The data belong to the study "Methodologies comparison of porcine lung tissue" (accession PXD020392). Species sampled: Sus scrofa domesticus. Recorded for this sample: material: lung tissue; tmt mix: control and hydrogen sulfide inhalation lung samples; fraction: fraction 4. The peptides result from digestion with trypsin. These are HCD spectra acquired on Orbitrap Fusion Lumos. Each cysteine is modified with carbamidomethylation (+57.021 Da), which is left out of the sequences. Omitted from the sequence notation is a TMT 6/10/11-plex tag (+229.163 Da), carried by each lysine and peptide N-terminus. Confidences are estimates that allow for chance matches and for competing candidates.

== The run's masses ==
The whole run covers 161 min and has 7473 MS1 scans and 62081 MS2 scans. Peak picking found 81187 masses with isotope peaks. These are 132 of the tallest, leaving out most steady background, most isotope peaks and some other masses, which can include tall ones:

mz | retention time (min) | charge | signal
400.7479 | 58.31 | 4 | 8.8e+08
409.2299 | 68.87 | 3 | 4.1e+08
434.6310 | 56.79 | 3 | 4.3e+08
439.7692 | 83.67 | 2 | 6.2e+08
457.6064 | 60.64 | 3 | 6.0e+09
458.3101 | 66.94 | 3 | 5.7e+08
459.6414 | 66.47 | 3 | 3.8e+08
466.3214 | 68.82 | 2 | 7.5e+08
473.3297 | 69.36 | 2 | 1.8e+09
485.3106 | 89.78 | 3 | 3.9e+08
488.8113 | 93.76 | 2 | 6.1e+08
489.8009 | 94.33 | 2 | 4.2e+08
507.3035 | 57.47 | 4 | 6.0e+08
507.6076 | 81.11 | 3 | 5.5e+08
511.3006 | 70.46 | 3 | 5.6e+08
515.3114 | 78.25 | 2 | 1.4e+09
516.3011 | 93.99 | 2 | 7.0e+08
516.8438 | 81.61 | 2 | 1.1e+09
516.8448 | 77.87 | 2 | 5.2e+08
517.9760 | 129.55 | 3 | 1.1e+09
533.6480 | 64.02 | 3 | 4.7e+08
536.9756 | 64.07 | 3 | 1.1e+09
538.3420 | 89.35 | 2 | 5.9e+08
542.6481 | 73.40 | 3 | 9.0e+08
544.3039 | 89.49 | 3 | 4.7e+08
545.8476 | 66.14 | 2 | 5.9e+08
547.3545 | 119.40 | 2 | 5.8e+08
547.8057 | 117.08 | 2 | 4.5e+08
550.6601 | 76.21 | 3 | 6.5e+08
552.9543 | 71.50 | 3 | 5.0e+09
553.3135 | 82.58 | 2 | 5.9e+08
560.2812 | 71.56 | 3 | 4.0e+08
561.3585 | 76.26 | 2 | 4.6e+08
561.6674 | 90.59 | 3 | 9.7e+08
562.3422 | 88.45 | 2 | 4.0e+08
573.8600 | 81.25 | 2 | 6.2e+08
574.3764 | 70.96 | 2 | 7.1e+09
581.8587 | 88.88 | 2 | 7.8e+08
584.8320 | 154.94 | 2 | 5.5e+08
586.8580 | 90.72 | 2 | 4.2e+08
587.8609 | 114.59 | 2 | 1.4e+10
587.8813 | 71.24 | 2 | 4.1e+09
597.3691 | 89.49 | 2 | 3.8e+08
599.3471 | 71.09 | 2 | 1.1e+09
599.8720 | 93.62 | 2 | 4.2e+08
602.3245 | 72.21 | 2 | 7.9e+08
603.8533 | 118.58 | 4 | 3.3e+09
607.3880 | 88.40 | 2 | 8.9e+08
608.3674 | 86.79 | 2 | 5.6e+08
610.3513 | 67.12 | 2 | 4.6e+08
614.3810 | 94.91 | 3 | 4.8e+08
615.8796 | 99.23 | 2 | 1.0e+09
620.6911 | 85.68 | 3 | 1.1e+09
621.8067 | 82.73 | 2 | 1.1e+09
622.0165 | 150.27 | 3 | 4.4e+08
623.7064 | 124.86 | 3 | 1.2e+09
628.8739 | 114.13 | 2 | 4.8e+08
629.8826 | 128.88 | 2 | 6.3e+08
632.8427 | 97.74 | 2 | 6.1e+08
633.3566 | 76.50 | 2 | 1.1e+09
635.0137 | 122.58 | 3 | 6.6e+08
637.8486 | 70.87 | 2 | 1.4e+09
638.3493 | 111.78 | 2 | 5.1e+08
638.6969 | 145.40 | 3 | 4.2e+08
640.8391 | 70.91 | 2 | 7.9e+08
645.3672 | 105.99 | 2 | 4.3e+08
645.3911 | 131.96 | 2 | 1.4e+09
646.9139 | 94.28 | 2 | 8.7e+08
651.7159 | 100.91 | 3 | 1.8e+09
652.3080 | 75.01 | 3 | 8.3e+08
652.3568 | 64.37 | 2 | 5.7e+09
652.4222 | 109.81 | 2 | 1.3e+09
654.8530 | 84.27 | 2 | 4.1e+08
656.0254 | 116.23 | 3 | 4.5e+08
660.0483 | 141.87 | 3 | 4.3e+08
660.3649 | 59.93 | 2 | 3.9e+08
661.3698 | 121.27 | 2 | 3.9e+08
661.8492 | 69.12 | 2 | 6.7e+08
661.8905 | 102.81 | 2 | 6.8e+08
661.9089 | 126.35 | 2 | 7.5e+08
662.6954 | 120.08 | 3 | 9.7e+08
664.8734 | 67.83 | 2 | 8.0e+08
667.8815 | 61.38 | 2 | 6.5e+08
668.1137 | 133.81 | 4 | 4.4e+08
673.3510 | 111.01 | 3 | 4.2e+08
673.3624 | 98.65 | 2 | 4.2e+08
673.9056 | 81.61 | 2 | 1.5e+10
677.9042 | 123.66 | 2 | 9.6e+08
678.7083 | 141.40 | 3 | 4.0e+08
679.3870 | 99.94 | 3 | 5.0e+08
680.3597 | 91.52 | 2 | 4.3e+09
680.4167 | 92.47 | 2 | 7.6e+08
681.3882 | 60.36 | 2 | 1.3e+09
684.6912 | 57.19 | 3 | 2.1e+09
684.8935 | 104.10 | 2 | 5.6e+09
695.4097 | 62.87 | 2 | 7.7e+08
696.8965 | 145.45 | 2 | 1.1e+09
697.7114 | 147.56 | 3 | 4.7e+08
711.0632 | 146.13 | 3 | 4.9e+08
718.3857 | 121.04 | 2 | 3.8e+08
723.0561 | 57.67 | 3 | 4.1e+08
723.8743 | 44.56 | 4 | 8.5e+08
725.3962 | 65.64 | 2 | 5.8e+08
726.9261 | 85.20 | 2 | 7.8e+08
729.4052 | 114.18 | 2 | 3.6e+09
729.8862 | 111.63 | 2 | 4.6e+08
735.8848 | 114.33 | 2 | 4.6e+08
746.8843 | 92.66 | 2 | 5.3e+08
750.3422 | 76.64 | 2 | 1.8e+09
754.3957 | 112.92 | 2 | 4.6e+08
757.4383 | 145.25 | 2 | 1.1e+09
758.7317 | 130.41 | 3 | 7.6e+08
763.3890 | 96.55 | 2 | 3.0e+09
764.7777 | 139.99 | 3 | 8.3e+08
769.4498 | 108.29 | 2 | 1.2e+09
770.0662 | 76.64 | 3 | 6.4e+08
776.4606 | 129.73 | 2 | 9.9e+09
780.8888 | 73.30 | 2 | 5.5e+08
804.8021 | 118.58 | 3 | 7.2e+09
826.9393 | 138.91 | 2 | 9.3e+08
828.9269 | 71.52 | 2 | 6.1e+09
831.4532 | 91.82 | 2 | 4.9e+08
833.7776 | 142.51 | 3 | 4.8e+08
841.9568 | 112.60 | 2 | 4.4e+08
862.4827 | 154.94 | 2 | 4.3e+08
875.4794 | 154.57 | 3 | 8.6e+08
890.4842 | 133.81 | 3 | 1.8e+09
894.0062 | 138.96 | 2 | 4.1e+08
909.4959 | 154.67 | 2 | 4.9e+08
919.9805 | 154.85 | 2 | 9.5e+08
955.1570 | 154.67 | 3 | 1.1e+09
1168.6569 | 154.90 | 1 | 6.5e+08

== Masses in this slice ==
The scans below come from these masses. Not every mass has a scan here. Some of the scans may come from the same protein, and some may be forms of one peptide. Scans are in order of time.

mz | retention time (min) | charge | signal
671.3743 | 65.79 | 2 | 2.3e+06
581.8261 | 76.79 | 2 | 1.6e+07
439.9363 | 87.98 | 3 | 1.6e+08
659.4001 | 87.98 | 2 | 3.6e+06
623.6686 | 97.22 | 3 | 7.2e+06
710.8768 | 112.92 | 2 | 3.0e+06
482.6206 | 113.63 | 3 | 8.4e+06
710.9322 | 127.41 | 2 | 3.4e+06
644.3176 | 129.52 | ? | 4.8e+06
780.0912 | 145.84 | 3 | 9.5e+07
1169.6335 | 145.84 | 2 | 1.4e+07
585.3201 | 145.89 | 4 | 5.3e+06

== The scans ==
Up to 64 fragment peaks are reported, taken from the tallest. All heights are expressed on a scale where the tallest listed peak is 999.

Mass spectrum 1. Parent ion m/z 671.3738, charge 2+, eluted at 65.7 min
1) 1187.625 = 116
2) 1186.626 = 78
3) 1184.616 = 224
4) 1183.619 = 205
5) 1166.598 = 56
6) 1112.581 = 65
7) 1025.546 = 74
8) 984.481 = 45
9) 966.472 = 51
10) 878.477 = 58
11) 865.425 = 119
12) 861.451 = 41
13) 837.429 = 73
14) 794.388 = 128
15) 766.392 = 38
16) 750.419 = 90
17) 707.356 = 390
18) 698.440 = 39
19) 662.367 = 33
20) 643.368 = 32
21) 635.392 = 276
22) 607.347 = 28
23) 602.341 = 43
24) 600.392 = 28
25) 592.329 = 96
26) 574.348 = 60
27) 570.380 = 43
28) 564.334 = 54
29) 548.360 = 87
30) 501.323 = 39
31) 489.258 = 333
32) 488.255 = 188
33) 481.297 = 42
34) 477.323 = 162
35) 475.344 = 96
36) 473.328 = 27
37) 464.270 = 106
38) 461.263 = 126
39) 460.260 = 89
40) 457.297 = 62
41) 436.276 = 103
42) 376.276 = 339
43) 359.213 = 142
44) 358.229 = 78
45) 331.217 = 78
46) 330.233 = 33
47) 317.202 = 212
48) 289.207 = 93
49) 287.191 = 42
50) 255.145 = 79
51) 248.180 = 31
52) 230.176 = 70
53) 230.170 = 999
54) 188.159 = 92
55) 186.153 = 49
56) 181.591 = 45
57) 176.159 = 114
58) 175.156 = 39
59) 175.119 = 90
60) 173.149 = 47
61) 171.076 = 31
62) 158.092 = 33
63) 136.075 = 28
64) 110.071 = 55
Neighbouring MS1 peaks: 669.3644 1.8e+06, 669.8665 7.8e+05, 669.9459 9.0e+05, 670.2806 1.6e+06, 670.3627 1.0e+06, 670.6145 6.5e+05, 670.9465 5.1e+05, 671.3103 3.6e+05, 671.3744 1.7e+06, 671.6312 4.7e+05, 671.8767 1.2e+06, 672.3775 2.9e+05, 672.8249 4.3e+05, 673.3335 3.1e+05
Peaks accounted for:
ion	m/z
y1 +K	376.276
y2 +T	477.323
y3 +A	548.360
y4 +S	635.392
y5 +D	750.419
y6 +Q	878.477
y7 +F	1025.546
b1 +S	317.202
b2 +F	464.270
b3 +Q	592.329
b4 +D	707.356
b5 +S	794.388
b6 +A	865.425
b7 +T	966.472
y6-NH3	861.451
a1	289.207
a2	436.276
a3	564.334
a5	766.392
a6	837.429
parent-H2O++	662.367
whole tag	230.170
Likeliest peptide: SFQDSATK (confident)
From: Nucleolar protein 10 (A0A480DSB7)

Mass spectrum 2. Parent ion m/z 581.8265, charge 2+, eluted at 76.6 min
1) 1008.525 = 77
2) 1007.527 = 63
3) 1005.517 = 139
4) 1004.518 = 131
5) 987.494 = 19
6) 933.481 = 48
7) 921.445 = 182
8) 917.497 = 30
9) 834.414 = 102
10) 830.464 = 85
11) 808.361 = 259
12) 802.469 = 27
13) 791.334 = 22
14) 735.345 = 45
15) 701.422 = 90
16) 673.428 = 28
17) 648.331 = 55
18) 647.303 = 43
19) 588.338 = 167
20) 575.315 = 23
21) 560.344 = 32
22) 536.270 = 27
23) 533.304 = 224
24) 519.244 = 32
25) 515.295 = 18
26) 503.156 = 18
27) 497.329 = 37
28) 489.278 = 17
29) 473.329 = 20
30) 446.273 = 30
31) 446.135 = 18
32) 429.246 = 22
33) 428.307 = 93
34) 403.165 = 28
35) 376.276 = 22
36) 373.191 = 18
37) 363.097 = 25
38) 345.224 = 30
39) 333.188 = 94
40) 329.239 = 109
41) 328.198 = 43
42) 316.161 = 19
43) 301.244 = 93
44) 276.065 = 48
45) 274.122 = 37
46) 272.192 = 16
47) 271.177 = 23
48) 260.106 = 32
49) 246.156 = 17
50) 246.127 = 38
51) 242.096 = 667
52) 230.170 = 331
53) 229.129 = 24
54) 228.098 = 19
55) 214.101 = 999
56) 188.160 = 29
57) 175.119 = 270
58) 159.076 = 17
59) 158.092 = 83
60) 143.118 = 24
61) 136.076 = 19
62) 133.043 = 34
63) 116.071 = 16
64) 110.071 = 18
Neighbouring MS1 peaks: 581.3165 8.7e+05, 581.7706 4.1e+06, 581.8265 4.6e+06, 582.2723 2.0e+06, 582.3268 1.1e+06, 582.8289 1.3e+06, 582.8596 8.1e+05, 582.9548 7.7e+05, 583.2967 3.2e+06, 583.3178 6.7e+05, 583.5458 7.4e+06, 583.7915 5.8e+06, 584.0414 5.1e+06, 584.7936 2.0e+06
Peaks accounted for:
ion	m/z
y1 +R	175.119
y2 +A	246.156
y3 +S	333.188
y5 +LE	575.315
y6 +C	735.345
y7 +V	834.414
b1 +V	329.239
b2 +V	428.307
b3 +C	588.338
b4 +L	701.422
b5 +E	830.464
b6 +S	917.497
y1-NH3	158.092
y2-NH3	229.129
y3-NH3	316.161
a1	301.244
a3	560.344
a4	673.428
a5	802.469
internal VCL	373.191
internal CLE	403.165
C(cam) immonium	133.043
whole tag	230.170
Likeliest peptide: VVCLESAR (confident)
From: Man1/Src1-like C-terminal domain-containing protein (A0A8D0NSS2)

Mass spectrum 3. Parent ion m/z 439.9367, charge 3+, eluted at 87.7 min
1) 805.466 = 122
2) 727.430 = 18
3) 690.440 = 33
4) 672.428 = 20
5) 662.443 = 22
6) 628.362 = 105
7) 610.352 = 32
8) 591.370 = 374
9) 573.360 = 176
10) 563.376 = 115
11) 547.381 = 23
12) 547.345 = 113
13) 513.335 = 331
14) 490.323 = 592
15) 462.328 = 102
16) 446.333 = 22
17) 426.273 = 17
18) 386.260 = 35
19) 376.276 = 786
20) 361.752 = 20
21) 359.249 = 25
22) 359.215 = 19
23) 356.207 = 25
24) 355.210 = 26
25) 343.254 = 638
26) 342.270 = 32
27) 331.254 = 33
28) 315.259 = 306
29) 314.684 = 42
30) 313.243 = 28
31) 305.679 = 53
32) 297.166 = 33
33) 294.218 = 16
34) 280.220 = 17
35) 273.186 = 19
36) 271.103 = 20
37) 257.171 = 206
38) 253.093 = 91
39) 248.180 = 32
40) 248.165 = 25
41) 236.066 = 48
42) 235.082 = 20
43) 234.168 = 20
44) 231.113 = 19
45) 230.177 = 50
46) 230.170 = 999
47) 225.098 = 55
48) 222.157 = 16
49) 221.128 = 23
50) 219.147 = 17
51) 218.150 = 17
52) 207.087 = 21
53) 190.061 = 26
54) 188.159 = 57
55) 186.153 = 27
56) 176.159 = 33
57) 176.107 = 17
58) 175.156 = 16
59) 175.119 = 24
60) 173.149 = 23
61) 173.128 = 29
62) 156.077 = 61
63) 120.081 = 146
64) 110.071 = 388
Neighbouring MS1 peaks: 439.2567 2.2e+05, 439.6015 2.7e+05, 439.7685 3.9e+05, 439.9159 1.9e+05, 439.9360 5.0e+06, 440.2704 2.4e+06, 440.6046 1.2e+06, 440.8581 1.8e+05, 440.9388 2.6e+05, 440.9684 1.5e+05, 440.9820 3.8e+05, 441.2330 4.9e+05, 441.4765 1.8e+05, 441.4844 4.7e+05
Peaks accounted for:
ion	m/z
y1 +K	376.276
y2 +H	513.335
y2++	257.171
y3 +D	628.362
y3++	314.684
y4 +V	727.430
b1 +I	343.254
b2 +F	490.323
b3 +T	591.370
b4 +V	690.440
b5 +D	805.466
y1-NH3	359.249
y3-H2O	610.352
y3-H2O++	305.679
y4-H2O++	355.210
b3-H2O	573.360
b4-H2O	672.428
a1	315.259
a2	462.328
a3	563.376
a4	662.443
internal DH-CO	225.098
internal DH	253.093
H immonium	110.071
F immonium	120.081
whole tag	230.170
Likeliest peptide: IFTVDHK (confident)
From: Complement C3 (C3, P01025)

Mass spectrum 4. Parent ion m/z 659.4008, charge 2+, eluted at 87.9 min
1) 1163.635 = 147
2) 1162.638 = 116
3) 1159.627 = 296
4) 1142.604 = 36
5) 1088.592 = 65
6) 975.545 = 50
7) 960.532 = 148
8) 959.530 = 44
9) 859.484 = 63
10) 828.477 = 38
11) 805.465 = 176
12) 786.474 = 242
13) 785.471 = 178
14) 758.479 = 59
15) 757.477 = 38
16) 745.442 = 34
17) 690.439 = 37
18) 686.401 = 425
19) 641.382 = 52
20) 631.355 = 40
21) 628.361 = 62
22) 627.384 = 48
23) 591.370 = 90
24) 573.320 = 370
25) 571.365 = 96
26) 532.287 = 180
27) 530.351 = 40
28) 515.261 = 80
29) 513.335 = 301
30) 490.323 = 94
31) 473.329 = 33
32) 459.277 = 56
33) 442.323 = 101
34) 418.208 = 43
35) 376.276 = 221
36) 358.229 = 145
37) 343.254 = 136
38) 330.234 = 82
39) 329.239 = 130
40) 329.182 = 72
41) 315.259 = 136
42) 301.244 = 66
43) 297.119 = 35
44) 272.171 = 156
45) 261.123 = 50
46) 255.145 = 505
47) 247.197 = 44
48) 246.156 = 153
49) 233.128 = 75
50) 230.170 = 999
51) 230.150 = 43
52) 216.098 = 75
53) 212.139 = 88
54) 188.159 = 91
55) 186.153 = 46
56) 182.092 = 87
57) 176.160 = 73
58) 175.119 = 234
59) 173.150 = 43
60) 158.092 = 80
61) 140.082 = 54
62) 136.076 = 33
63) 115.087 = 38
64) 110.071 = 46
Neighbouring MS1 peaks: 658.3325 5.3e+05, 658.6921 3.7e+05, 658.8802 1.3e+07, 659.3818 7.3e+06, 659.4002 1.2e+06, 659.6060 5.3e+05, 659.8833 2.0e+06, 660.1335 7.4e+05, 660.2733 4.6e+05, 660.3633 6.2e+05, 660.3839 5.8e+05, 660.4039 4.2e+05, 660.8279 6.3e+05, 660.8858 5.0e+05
Same neutral mass as scan 3, in a different charge state and at about the same time. Shared peaks include that scan's b1, b2, b3, b4, b5, y1, y2 and y3.
Peaks accounted for:
ion	m/z
y1 +K	376.276
y2 +H	513.335
y3 +D	628.361
y5 +TV	828.477
y6 +F	975.545
b1 +I	343.254
b2 +F	490.323
b3 +T	591.370
b4 +V	690.439
b5 +D	805.465
a1	315.259
H immonium	110.071
whole tag	230.170
Likeliest peptide: IFTVDHK (confident)
From: Complement C3 (C3, P01025)

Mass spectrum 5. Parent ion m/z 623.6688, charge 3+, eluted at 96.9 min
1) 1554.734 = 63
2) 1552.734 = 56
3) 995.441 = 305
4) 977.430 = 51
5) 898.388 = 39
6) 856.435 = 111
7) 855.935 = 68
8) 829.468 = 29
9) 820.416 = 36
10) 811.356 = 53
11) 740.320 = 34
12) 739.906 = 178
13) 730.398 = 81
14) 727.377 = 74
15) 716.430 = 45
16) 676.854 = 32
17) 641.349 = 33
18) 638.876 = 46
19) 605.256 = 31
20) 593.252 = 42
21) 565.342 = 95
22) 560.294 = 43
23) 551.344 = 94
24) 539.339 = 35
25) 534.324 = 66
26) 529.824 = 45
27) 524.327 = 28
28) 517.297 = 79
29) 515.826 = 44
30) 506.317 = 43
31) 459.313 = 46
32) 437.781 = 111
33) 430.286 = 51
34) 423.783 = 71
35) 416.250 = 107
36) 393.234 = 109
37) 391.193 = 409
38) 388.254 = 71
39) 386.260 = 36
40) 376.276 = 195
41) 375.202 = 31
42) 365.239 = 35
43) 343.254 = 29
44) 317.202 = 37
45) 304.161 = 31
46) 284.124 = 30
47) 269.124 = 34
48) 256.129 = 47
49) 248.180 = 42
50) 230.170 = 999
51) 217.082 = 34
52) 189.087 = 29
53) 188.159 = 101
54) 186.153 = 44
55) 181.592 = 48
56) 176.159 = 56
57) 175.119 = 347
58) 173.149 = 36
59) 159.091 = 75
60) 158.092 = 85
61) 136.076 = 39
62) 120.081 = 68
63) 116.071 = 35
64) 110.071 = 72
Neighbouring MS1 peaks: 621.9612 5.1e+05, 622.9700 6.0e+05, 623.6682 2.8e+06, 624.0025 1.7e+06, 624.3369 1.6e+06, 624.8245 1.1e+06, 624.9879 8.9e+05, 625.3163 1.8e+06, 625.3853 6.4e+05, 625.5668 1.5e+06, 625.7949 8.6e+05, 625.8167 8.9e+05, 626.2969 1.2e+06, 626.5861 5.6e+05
Peaks accounted for:
ion	m/z
y1 +R	175.119
y2 +E	304.161
y3 +S	391.193
y5 +SD	593.252
y6 +F	740.320
y7 +A	811.356
y8 +S	898.388
y9 +P	995.441
y10++ +K	676.854
y11++ +T	727.377
b1 +W	416.250
b2 +T	517.297
b3++ +K	437.781
b5++ +PS	529.824
b6++ +A	565.342
b7++ +F	638.876
b9++ +SD	739.906
y1-NH3	158.092
y9-H2O	977.430
a1	388.254
internal SE-CO	189.087
internal SE	217.082
internal PSA	256.129
internal TK	459.313
internal PSAFSD	605.256
F immonium	120.081
W immonium	159.091
whole tag	230.170
Likeliest peptide: WTKPSAFSDSER (confident)
From: Man1/Src1-like C-terminal domain-containing protein (A0A8D0NSS2)

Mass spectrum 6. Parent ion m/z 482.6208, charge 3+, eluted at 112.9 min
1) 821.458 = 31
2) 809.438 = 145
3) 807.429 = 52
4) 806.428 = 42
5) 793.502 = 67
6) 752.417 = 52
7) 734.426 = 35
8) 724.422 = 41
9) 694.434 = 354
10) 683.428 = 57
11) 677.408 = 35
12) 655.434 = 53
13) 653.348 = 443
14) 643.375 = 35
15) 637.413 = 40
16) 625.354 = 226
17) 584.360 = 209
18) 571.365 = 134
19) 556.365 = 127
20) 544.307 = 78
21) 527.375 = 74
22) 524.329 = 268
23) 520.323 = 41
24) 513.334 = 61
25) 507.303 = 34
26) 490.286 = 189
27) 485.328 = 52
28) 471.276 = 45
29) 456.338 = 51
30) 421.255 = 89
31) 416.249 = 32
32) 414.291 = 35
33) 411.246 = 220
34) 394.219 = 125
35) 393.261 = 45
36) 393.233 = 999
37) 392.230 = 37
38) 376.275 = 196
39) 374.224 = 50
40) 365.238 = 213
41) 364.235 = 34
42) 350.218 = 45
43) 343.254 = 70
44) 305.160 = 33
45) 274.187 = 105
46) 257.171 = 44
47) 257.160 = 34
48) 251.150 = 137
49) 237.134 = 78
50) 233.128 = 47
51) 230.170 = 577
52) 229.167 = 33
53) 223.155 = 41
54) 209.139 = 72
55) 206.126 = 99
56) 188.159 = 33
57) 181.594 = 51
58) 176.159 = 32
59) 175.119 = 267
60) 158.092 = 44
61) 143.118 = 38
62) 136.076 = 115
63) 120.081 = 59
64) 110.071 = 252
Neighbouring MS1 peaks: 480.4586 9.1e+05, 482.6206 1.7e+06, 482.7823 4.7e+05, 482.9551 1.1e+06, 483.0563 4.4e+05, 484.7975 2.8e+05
Peaks accounted for:
ion	m/z
y1 +R	175.119
y2 +V	274.187
y3 +H	411.246
y3++	206.126
y4 +L	524.329
y5 +I	637.413
y6 +G	694.434
y7 +V	793.502
b1 +Y	393.233
b2 +P	490.286
b3 +Y	653.348
b4 +V	752.417
b5 +G	809.438
y1-NH3	158.092
y2-NH3	257.160
y3-NH3	394.219
y4-NH3	507.303
y6-NH3	677.408
a1	365.238
a3	625.354
a4	724.422
internal HV-CO	209.139
internal LH-CO	223.155
internal HV	237.134
internal LH	251.150
internal LHV	350.218
internal ILH	364.235
internal GILH	421.255
H immonium	110.071
Y immonium	136.076
whole tag	230.170
Likeliest peptide: YPYVGILHVR (confident)
From: Man1/Src1-like C-terminal domain-containing protein (A0A8D0NSS2)

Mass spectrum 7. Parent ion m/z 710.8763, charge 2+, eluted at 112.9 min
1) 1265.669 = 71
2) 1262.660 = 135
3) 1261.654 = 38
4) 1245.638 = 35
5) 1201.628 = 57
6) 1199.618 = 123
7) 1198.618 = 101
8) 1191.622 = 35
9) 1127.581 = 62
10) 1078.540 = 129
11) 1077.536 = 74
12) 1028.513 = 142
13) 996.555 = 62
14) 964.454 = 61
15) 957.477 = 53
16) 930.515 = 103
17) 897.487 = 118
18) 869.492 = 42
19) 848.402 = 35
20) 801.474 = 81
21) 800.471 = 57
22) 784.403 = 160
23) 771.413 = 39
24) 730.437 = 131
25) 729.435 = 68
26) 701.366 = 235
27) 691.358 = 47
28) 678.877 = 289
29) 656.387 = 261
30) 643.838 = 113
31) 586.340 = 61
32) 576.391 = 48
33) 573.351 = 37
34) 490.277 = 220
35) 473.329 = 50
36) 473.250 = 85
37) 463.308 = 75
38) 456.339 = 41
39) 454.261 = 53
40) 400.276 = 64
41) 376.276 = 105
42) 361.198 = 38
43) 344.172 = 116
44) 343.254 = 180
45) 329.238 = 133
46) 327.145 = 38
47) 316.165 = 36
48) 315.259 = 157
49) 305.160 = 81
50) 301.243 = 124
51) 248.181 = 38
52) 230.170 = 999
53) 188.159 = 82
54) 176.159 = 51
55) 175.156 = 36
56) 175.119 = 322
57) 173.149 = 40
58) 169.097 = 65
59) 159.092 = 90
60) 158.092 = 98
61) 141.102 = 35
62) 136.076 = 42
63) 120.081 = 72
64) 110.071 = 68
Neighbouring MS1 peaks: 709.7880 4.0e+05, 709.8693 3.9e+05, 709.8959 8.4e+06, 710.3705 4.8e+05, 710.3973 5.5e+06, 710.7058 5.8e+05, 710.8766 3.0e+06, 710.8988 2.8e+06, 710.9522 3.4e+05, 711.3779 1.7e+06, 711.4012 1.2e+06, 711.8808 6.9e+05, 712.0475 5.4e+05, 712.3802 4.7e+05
Peaks accounted for:
ion	m/z
y1 +R	175.119
y2 +W	361.198
y4 +LV	573.351
y7 +EDM(+15.99)	964.454
b1 +V	329.238
b2 +A	400.276
b4 +GE	586.340
b5 +D	701.366
b6 +M(+15.99)	848.402
y1-NH3	158.092
y2-NH3	344.172
y5-CH4SO	656.387
y6-CH4SO	771.413
y8-CH4SO	957.477
y9-CH4SO	1028.513
b6-CH4SO	784.403
b7-CH4SO	897.487
b8-CH4SO	996.555
a1	301.243
parent-CH4SO++	678.877
W immonium	159.092
whole tag	230.170
Likeliest peptide: VAGEDM(+15.99)LVWR (confident)
From: Man1/Src1-like C-terminal domain-containing protein (A0A8D0NSS2)

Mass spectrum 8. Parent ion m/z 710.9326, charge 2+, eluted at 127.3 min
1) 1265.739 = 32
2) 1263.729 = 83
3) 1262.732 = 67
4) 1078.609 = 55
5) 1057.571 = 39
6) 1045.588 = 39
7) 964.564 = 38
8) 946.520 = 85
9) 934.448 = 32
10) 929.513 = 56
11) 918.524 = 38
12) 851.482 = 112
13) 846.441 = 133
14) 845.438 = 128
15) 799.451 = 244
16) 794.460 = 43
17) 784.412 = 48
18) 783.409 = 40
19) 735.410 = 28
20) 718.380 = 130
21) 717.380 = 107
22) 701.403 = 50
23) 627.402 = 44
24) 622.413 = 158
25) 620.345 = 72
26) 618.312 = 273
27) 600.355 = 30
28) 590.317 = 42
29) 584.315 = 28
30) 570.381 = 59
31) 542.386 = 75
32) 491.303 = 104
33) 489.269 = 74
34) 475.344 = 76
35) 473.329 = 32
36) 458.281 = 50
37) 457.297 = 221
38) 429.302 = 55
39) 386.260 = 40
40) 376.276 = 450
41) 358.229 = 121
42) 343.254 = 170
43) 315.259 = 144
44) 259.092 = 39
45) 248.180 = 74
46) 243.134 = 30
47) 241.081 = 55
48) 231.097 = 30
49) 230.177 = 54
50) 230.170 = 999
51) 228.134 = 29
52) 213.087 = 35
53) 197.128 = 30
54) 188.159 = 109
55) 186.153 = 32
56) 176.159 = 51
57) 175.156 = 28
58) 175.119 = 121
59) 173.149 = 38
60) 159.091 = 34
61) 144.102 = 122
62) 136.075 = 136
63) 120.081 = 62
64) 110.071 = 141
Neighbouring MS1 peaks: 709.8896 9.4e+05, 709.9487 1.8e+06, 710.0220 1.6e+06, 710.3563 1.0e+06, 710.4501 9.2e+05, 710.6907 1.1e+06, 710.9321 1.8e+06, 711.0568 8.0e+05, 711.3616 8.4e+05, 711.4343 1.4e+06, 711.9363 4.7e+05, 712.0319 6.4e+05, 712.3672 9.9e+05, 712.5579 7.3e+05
Peaks accounted for:
ion	m/z
y1 +K	376.276
y2 +V	475.344
y3 +F	622.413
y5 +GD	794.460
y6 +G	851.482
y7 +L	964.564
y8 +N	1078.609
b1 +L	343.254
b2 +N	457.297
b3 +L	570.381
b4 +G	627.402
b6 +GD	799.451
b7 +F	946.520
b8 +V	1045.588
a1	315.259
a2	429.302
a3	542.386
a7	918.524
internal LGG	228.134
F immonium	120.081
whole tag	230.170
Likeliest peptide: LNLGGDFVK (confident)
From: Protein YIPF (A0A8D0WEQ5)
Likely co-fragmented peptide: QMEVQLEEEYEDK (3+), giving b2 489.269, y2 491.303, b3 618.312, y3 620.345, b4 717.380, y4 783.409, b5 845.438

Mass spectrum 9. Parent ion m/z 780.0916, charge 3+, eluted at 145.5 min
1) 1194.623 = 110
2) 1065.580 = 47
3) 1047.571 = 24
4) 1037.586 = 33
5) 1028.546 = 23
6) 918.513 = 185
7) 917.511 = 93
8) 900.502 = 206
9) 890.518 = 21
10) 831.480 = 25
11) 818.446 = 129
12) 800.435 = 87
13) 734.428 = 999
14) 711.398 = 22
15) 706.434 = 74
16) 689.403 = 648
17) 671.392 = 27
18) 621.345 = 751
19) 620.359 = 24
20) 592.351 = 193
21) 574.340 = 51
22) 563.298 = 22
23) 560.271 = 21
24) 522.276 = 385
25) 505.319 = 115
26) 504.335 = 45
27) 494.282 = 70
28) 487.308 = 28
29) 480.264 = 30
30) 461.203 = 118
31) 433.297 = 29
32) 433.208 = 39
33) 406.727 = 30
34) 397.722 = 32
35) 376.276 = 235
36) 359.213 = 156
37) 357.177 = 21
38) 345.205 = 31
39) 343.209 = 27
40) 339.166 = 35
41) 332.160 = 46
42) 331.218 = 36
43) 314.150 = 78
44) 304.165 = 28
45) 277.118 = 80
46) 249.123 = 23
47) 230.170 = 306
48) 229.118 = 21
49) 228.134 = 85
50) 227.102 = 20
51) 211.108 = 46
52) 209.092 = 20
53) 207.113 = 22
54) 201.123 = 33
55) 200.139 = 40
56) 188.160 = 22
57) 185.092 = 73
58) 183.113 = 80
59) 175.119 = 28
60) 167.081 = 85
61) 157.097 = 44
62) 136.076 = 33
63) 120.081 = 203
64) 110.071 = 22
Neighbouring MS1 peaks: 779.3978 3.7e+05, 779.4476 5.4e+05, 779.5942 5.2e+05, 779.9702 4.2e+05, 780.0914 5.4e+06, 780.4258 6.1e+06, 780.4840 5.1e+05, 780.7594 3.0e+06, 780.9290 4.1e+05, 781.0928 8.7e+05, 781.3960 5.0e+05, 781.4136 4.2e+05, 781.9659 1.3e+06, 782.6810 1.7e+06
Peaks accounted for:
ion	m/z
y1 +K	376.276
y2 +E	505.319
y3 +S	592.351
y4 +P	689.403
y4++	345.205
y5 +E	818.446
y6 +V	917.511
b1 +E	359.213
b2 +Y	522.276
b3 +V	621.345
b4 +L	734.428
b5 +P	831.480
b6 +S	918.513
b7 +F	1065.580
b8 +E	1194.623
y2-H2O	487.308
y3-H2O	574.340
y4-H2O	671.392
y5-H2O	800.435
y7-NH3	1028.546
b6-H2O	900.502
b7-H2O	1047.571
a1	331.218
a2	494.282
a4	706.434
a6	890.518
a7	1037.586
internal PS-CO	157.097
internal PS-H2O	167.081
internal PS	185.092
internal VQ-CO	200.139
internal EV-CO	201.123
internal EP-H2O	209.092
internal EV-H2O	211.108
internal EP	227.102
internal VQ	228.134
internal EV	229.118
internal FE-CO	249.123
internal FE	277.118
internal PSF-H2O	314.150
internal PSF	332.160
internal EVQ-H2O	339.166
internal EVQ	357.177
internal PSFE	461.203
internal PSFEV	560.271
F immonium	120.081
Y immonium	136.076
whole tag	230.170
Likeliest peptide: EYVLPSFEVQVEPSEK (confident)
From: Complement C3 (C3, P01025)

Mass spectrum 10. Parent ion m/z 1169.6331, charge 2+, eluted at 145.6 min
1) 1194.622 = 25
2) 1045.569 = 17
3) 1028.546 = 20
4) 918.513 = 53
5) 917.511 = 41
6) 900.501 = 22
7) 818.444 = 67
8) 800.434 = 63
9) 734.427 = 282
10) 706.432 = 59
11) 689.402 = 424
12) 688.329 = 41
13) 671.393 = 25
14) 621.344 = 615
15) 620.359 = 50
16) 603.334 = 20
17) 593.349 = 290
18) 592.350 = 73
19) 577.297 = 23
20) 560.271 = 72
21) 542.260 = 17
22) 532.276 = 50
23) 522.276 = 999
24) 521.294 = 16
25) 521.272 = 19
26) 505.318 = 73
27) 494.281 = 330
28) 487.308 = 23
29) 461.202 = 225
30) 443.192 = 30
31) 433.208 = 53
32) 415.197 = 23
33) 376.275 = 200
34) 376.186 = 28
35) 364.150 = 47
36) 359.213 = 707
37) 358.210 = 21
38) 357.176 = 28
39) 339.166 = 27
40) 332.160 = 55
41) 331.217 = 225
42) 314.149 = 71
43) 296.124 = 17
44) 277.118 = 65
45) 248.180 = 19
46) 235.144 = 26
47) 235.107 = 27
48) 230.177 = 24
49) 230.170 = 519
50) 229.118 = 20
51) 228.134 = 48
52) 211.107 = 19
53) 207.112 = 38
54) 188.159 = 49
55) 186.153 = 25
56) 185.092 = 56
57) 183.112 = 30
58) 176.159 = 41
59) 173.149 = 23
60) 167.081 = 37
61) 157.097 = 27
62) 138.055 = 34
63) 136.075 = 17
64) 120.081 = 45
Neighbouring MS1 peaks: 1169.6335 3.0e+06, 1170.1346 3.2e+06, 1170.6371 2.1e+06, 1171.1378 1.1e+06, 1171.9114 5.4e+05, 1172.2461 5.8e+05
Same neutral mass as scan 9, in a different charge state and at about the same time. Recurring here: scan 9's b6, b8, y1, y2, y3, y4, y5 and y6.
Peaks accounted for:
ion	m/z
y1 +K	376.275
y2 +E	505.318
y3 +S	592.350
y4 +P	689.402
y5 +E	818.444
y6 +V	917.511
y7 +Q	1045.569
b1 +E	359.213
b2 +Y	522.276
b3 +V	621.344
b4 +L	734.427
b6 +PS	918.513
b8 +FE	1194.622
y2-H2O	487.308
y4-H2O	671.393
y5-H2O	800.434
y7-NH3	1028.546
b3-H2O	603.334
b6-H2O	900.501
a1	331.217
a2	494.281
a3	593.349
a4	706.432
internal PS-CO	157.097
internal PS-H2O	167.081
internal PS	185.092
internal SF-CO	207.112
internal EV-H2O	211.107
internal VQ	228.134
internal EV	229.118
internal SF	235.107
internal FE	277.118
internal PSF-H2O	314.149
internal PSF	332.160
internal EVQ-H2O	339.166
internal EVQ	357.176
internal SFE	364.150
internal FEV	376.186
internal PSFE	461.202
internal PSFEV	560.271
internal PSFEVQ	688.329
F immonium	120.081
Y immonium	136.075
whole tag	230.170
Likeliest peptide: EYVLPSFEVQVEPSEK (confident)
From: Complement C3 (C3, P01025)

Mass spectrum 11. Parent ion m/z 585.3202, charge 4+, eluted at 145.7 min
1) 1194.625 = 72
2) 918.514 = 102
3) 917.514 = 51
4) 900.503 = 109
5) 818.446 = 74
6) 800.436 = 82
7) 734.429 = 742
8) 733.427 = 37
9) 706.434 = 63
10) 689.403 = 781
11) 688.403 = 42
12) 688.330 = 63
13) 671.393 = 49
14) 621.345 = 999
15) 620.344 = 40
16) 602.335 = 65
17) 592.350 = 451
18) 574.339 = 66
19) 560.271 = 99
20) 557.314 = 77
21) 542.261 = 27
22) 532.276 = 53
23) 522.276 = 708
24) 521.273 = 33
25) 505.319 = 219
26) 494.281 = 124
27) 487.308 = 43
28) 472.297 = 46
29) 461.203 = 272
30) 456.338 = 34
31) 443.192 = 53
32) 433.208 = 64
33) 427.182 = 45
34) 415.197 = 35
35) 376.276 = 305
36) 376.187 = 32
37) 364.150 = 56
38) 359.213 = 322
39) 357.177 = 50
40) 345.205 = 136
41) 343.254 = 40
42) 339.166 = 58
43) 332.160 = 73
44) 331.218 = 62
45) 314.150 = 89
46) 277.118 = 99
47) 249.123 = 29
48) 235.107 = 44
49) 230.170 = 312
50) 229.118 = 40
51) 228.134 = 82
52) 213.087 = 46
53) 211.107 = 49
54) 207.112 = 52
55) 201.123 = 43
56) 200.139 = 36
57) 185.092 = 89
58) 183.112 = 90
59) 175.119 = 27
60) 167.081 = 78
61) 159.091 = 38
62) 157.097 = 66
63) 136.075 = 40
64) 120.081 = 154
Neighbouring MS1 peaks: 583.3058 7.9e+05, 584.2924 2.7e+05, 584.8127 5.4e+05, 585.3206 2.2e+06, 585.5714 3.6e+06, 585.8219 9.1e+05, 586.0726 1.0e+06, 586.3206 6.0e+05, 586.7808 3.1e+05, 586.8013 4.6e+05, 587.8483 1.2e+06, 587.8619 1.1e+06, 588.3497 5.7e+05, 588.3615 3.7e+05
Same neutral mass as scan 10, at another charge and at about the same time. The peaks in common include scan 10's b6, b8, y1, y2, y3, y4, y5 and y6.
Peaks accounted for:
ion	m/z
y1 +K	376.276
y2 +E	505.319
y3 +S	592.350
y4 +P	689.403
y4++	345.205
y5 +E	818.446
y6 +V	917.514
b1 +E	359.213
b2 +Y	522.276
b3 +V	621.345
b4 +L	734.429
b6 +PS	918.514
b8 +FE	1194.625
y2-H2O	487.308
y3-H2O	574.339
y4-H2O	671.393
y5-H2O	800.436
b6-H2O	900.503
a1	331.218
a2	494.281
a4	706.434
internal PS-CO	157.097
internal PS-H2O	167.081
internal PS	185.092
internal VQ-CO	200.139
internal EV-CO	201.123
internal SF-CO	207.112
internal EV-H2O	211.107
internal VQ	228.134
internal EV	229.118
internal SF	235.107
internal FE-CO	249.123
internal FE	277.118
internal PSF-H2O	314.150
internal PSF	332.160
internal EVQ-H2O	339.166
internal EVQ	357.177
internal SFE	364.150
internal FEV	376.187
internal PSFE	461.203
internal PSFEV	560.271
internal PSFEVQ	688.330
F immonium	120.081
Y immonium	136.075
whole tag	230.170
Likeliest peptide: EYVLPSFEVQVEPSEK (confident)
From: Complement C3 (C3, P01025)

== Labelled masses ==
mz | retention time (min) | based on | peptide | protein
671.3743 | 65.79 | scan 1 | SFQDSATK | Nucleolar protein 10 (A0A480DSB7)
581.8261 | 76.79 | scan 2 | VVCLESAR | Man1/Src1-like C-terminal domain-containing protein (A0A8D0NSS2)
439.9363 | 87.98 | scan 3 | IFTVDHK | C3
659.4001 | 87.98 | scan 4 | IFTVDHK | C3
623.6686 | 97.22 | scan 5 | WTKPSAFSDSER | Man1/Src1-like C-terminal domain-containing protein (A0A8D0NSS2)
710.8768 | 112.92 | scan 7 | VAGEDM(+15.99)LVWR | Man1/Src1-like C-terminal domain-containing protein (A0A8D0NSS2)
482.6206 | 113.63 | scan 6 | YPYVGILHVR | Man1/Src1-like C-terminal domain-containing protein (A0A8D0NSS2)
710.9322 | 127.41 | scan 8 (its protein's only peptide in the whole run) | LNLGGDFVK | Protein YIPF (A0A8D0WEQ5) (rests on one peptide)
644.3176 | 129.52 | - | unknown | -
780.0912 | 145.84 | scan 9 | EYVLPSFEVQVEPSEK | C3
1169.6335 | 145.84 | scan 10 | EYVLPSFEVQVEPSEK | C3
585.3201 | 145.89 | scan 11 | EYVLPSFEVQVEPSEK | C3

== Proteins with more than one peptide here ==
- Scans 2, 5, 6 and 7: 4 peptides of Man1/Src1-like C-terminal domain-containing protein (A0A8D0NSS2). These scans cover residues 398-405, 481-490 and 527-548 of its 548 residues.
- Scans 3, 4, 9, 10 and 11: 2 peptides of Complement C3 (C3, P01025). These scans cover residues 148-154 and 225-240 of its 1661 residues.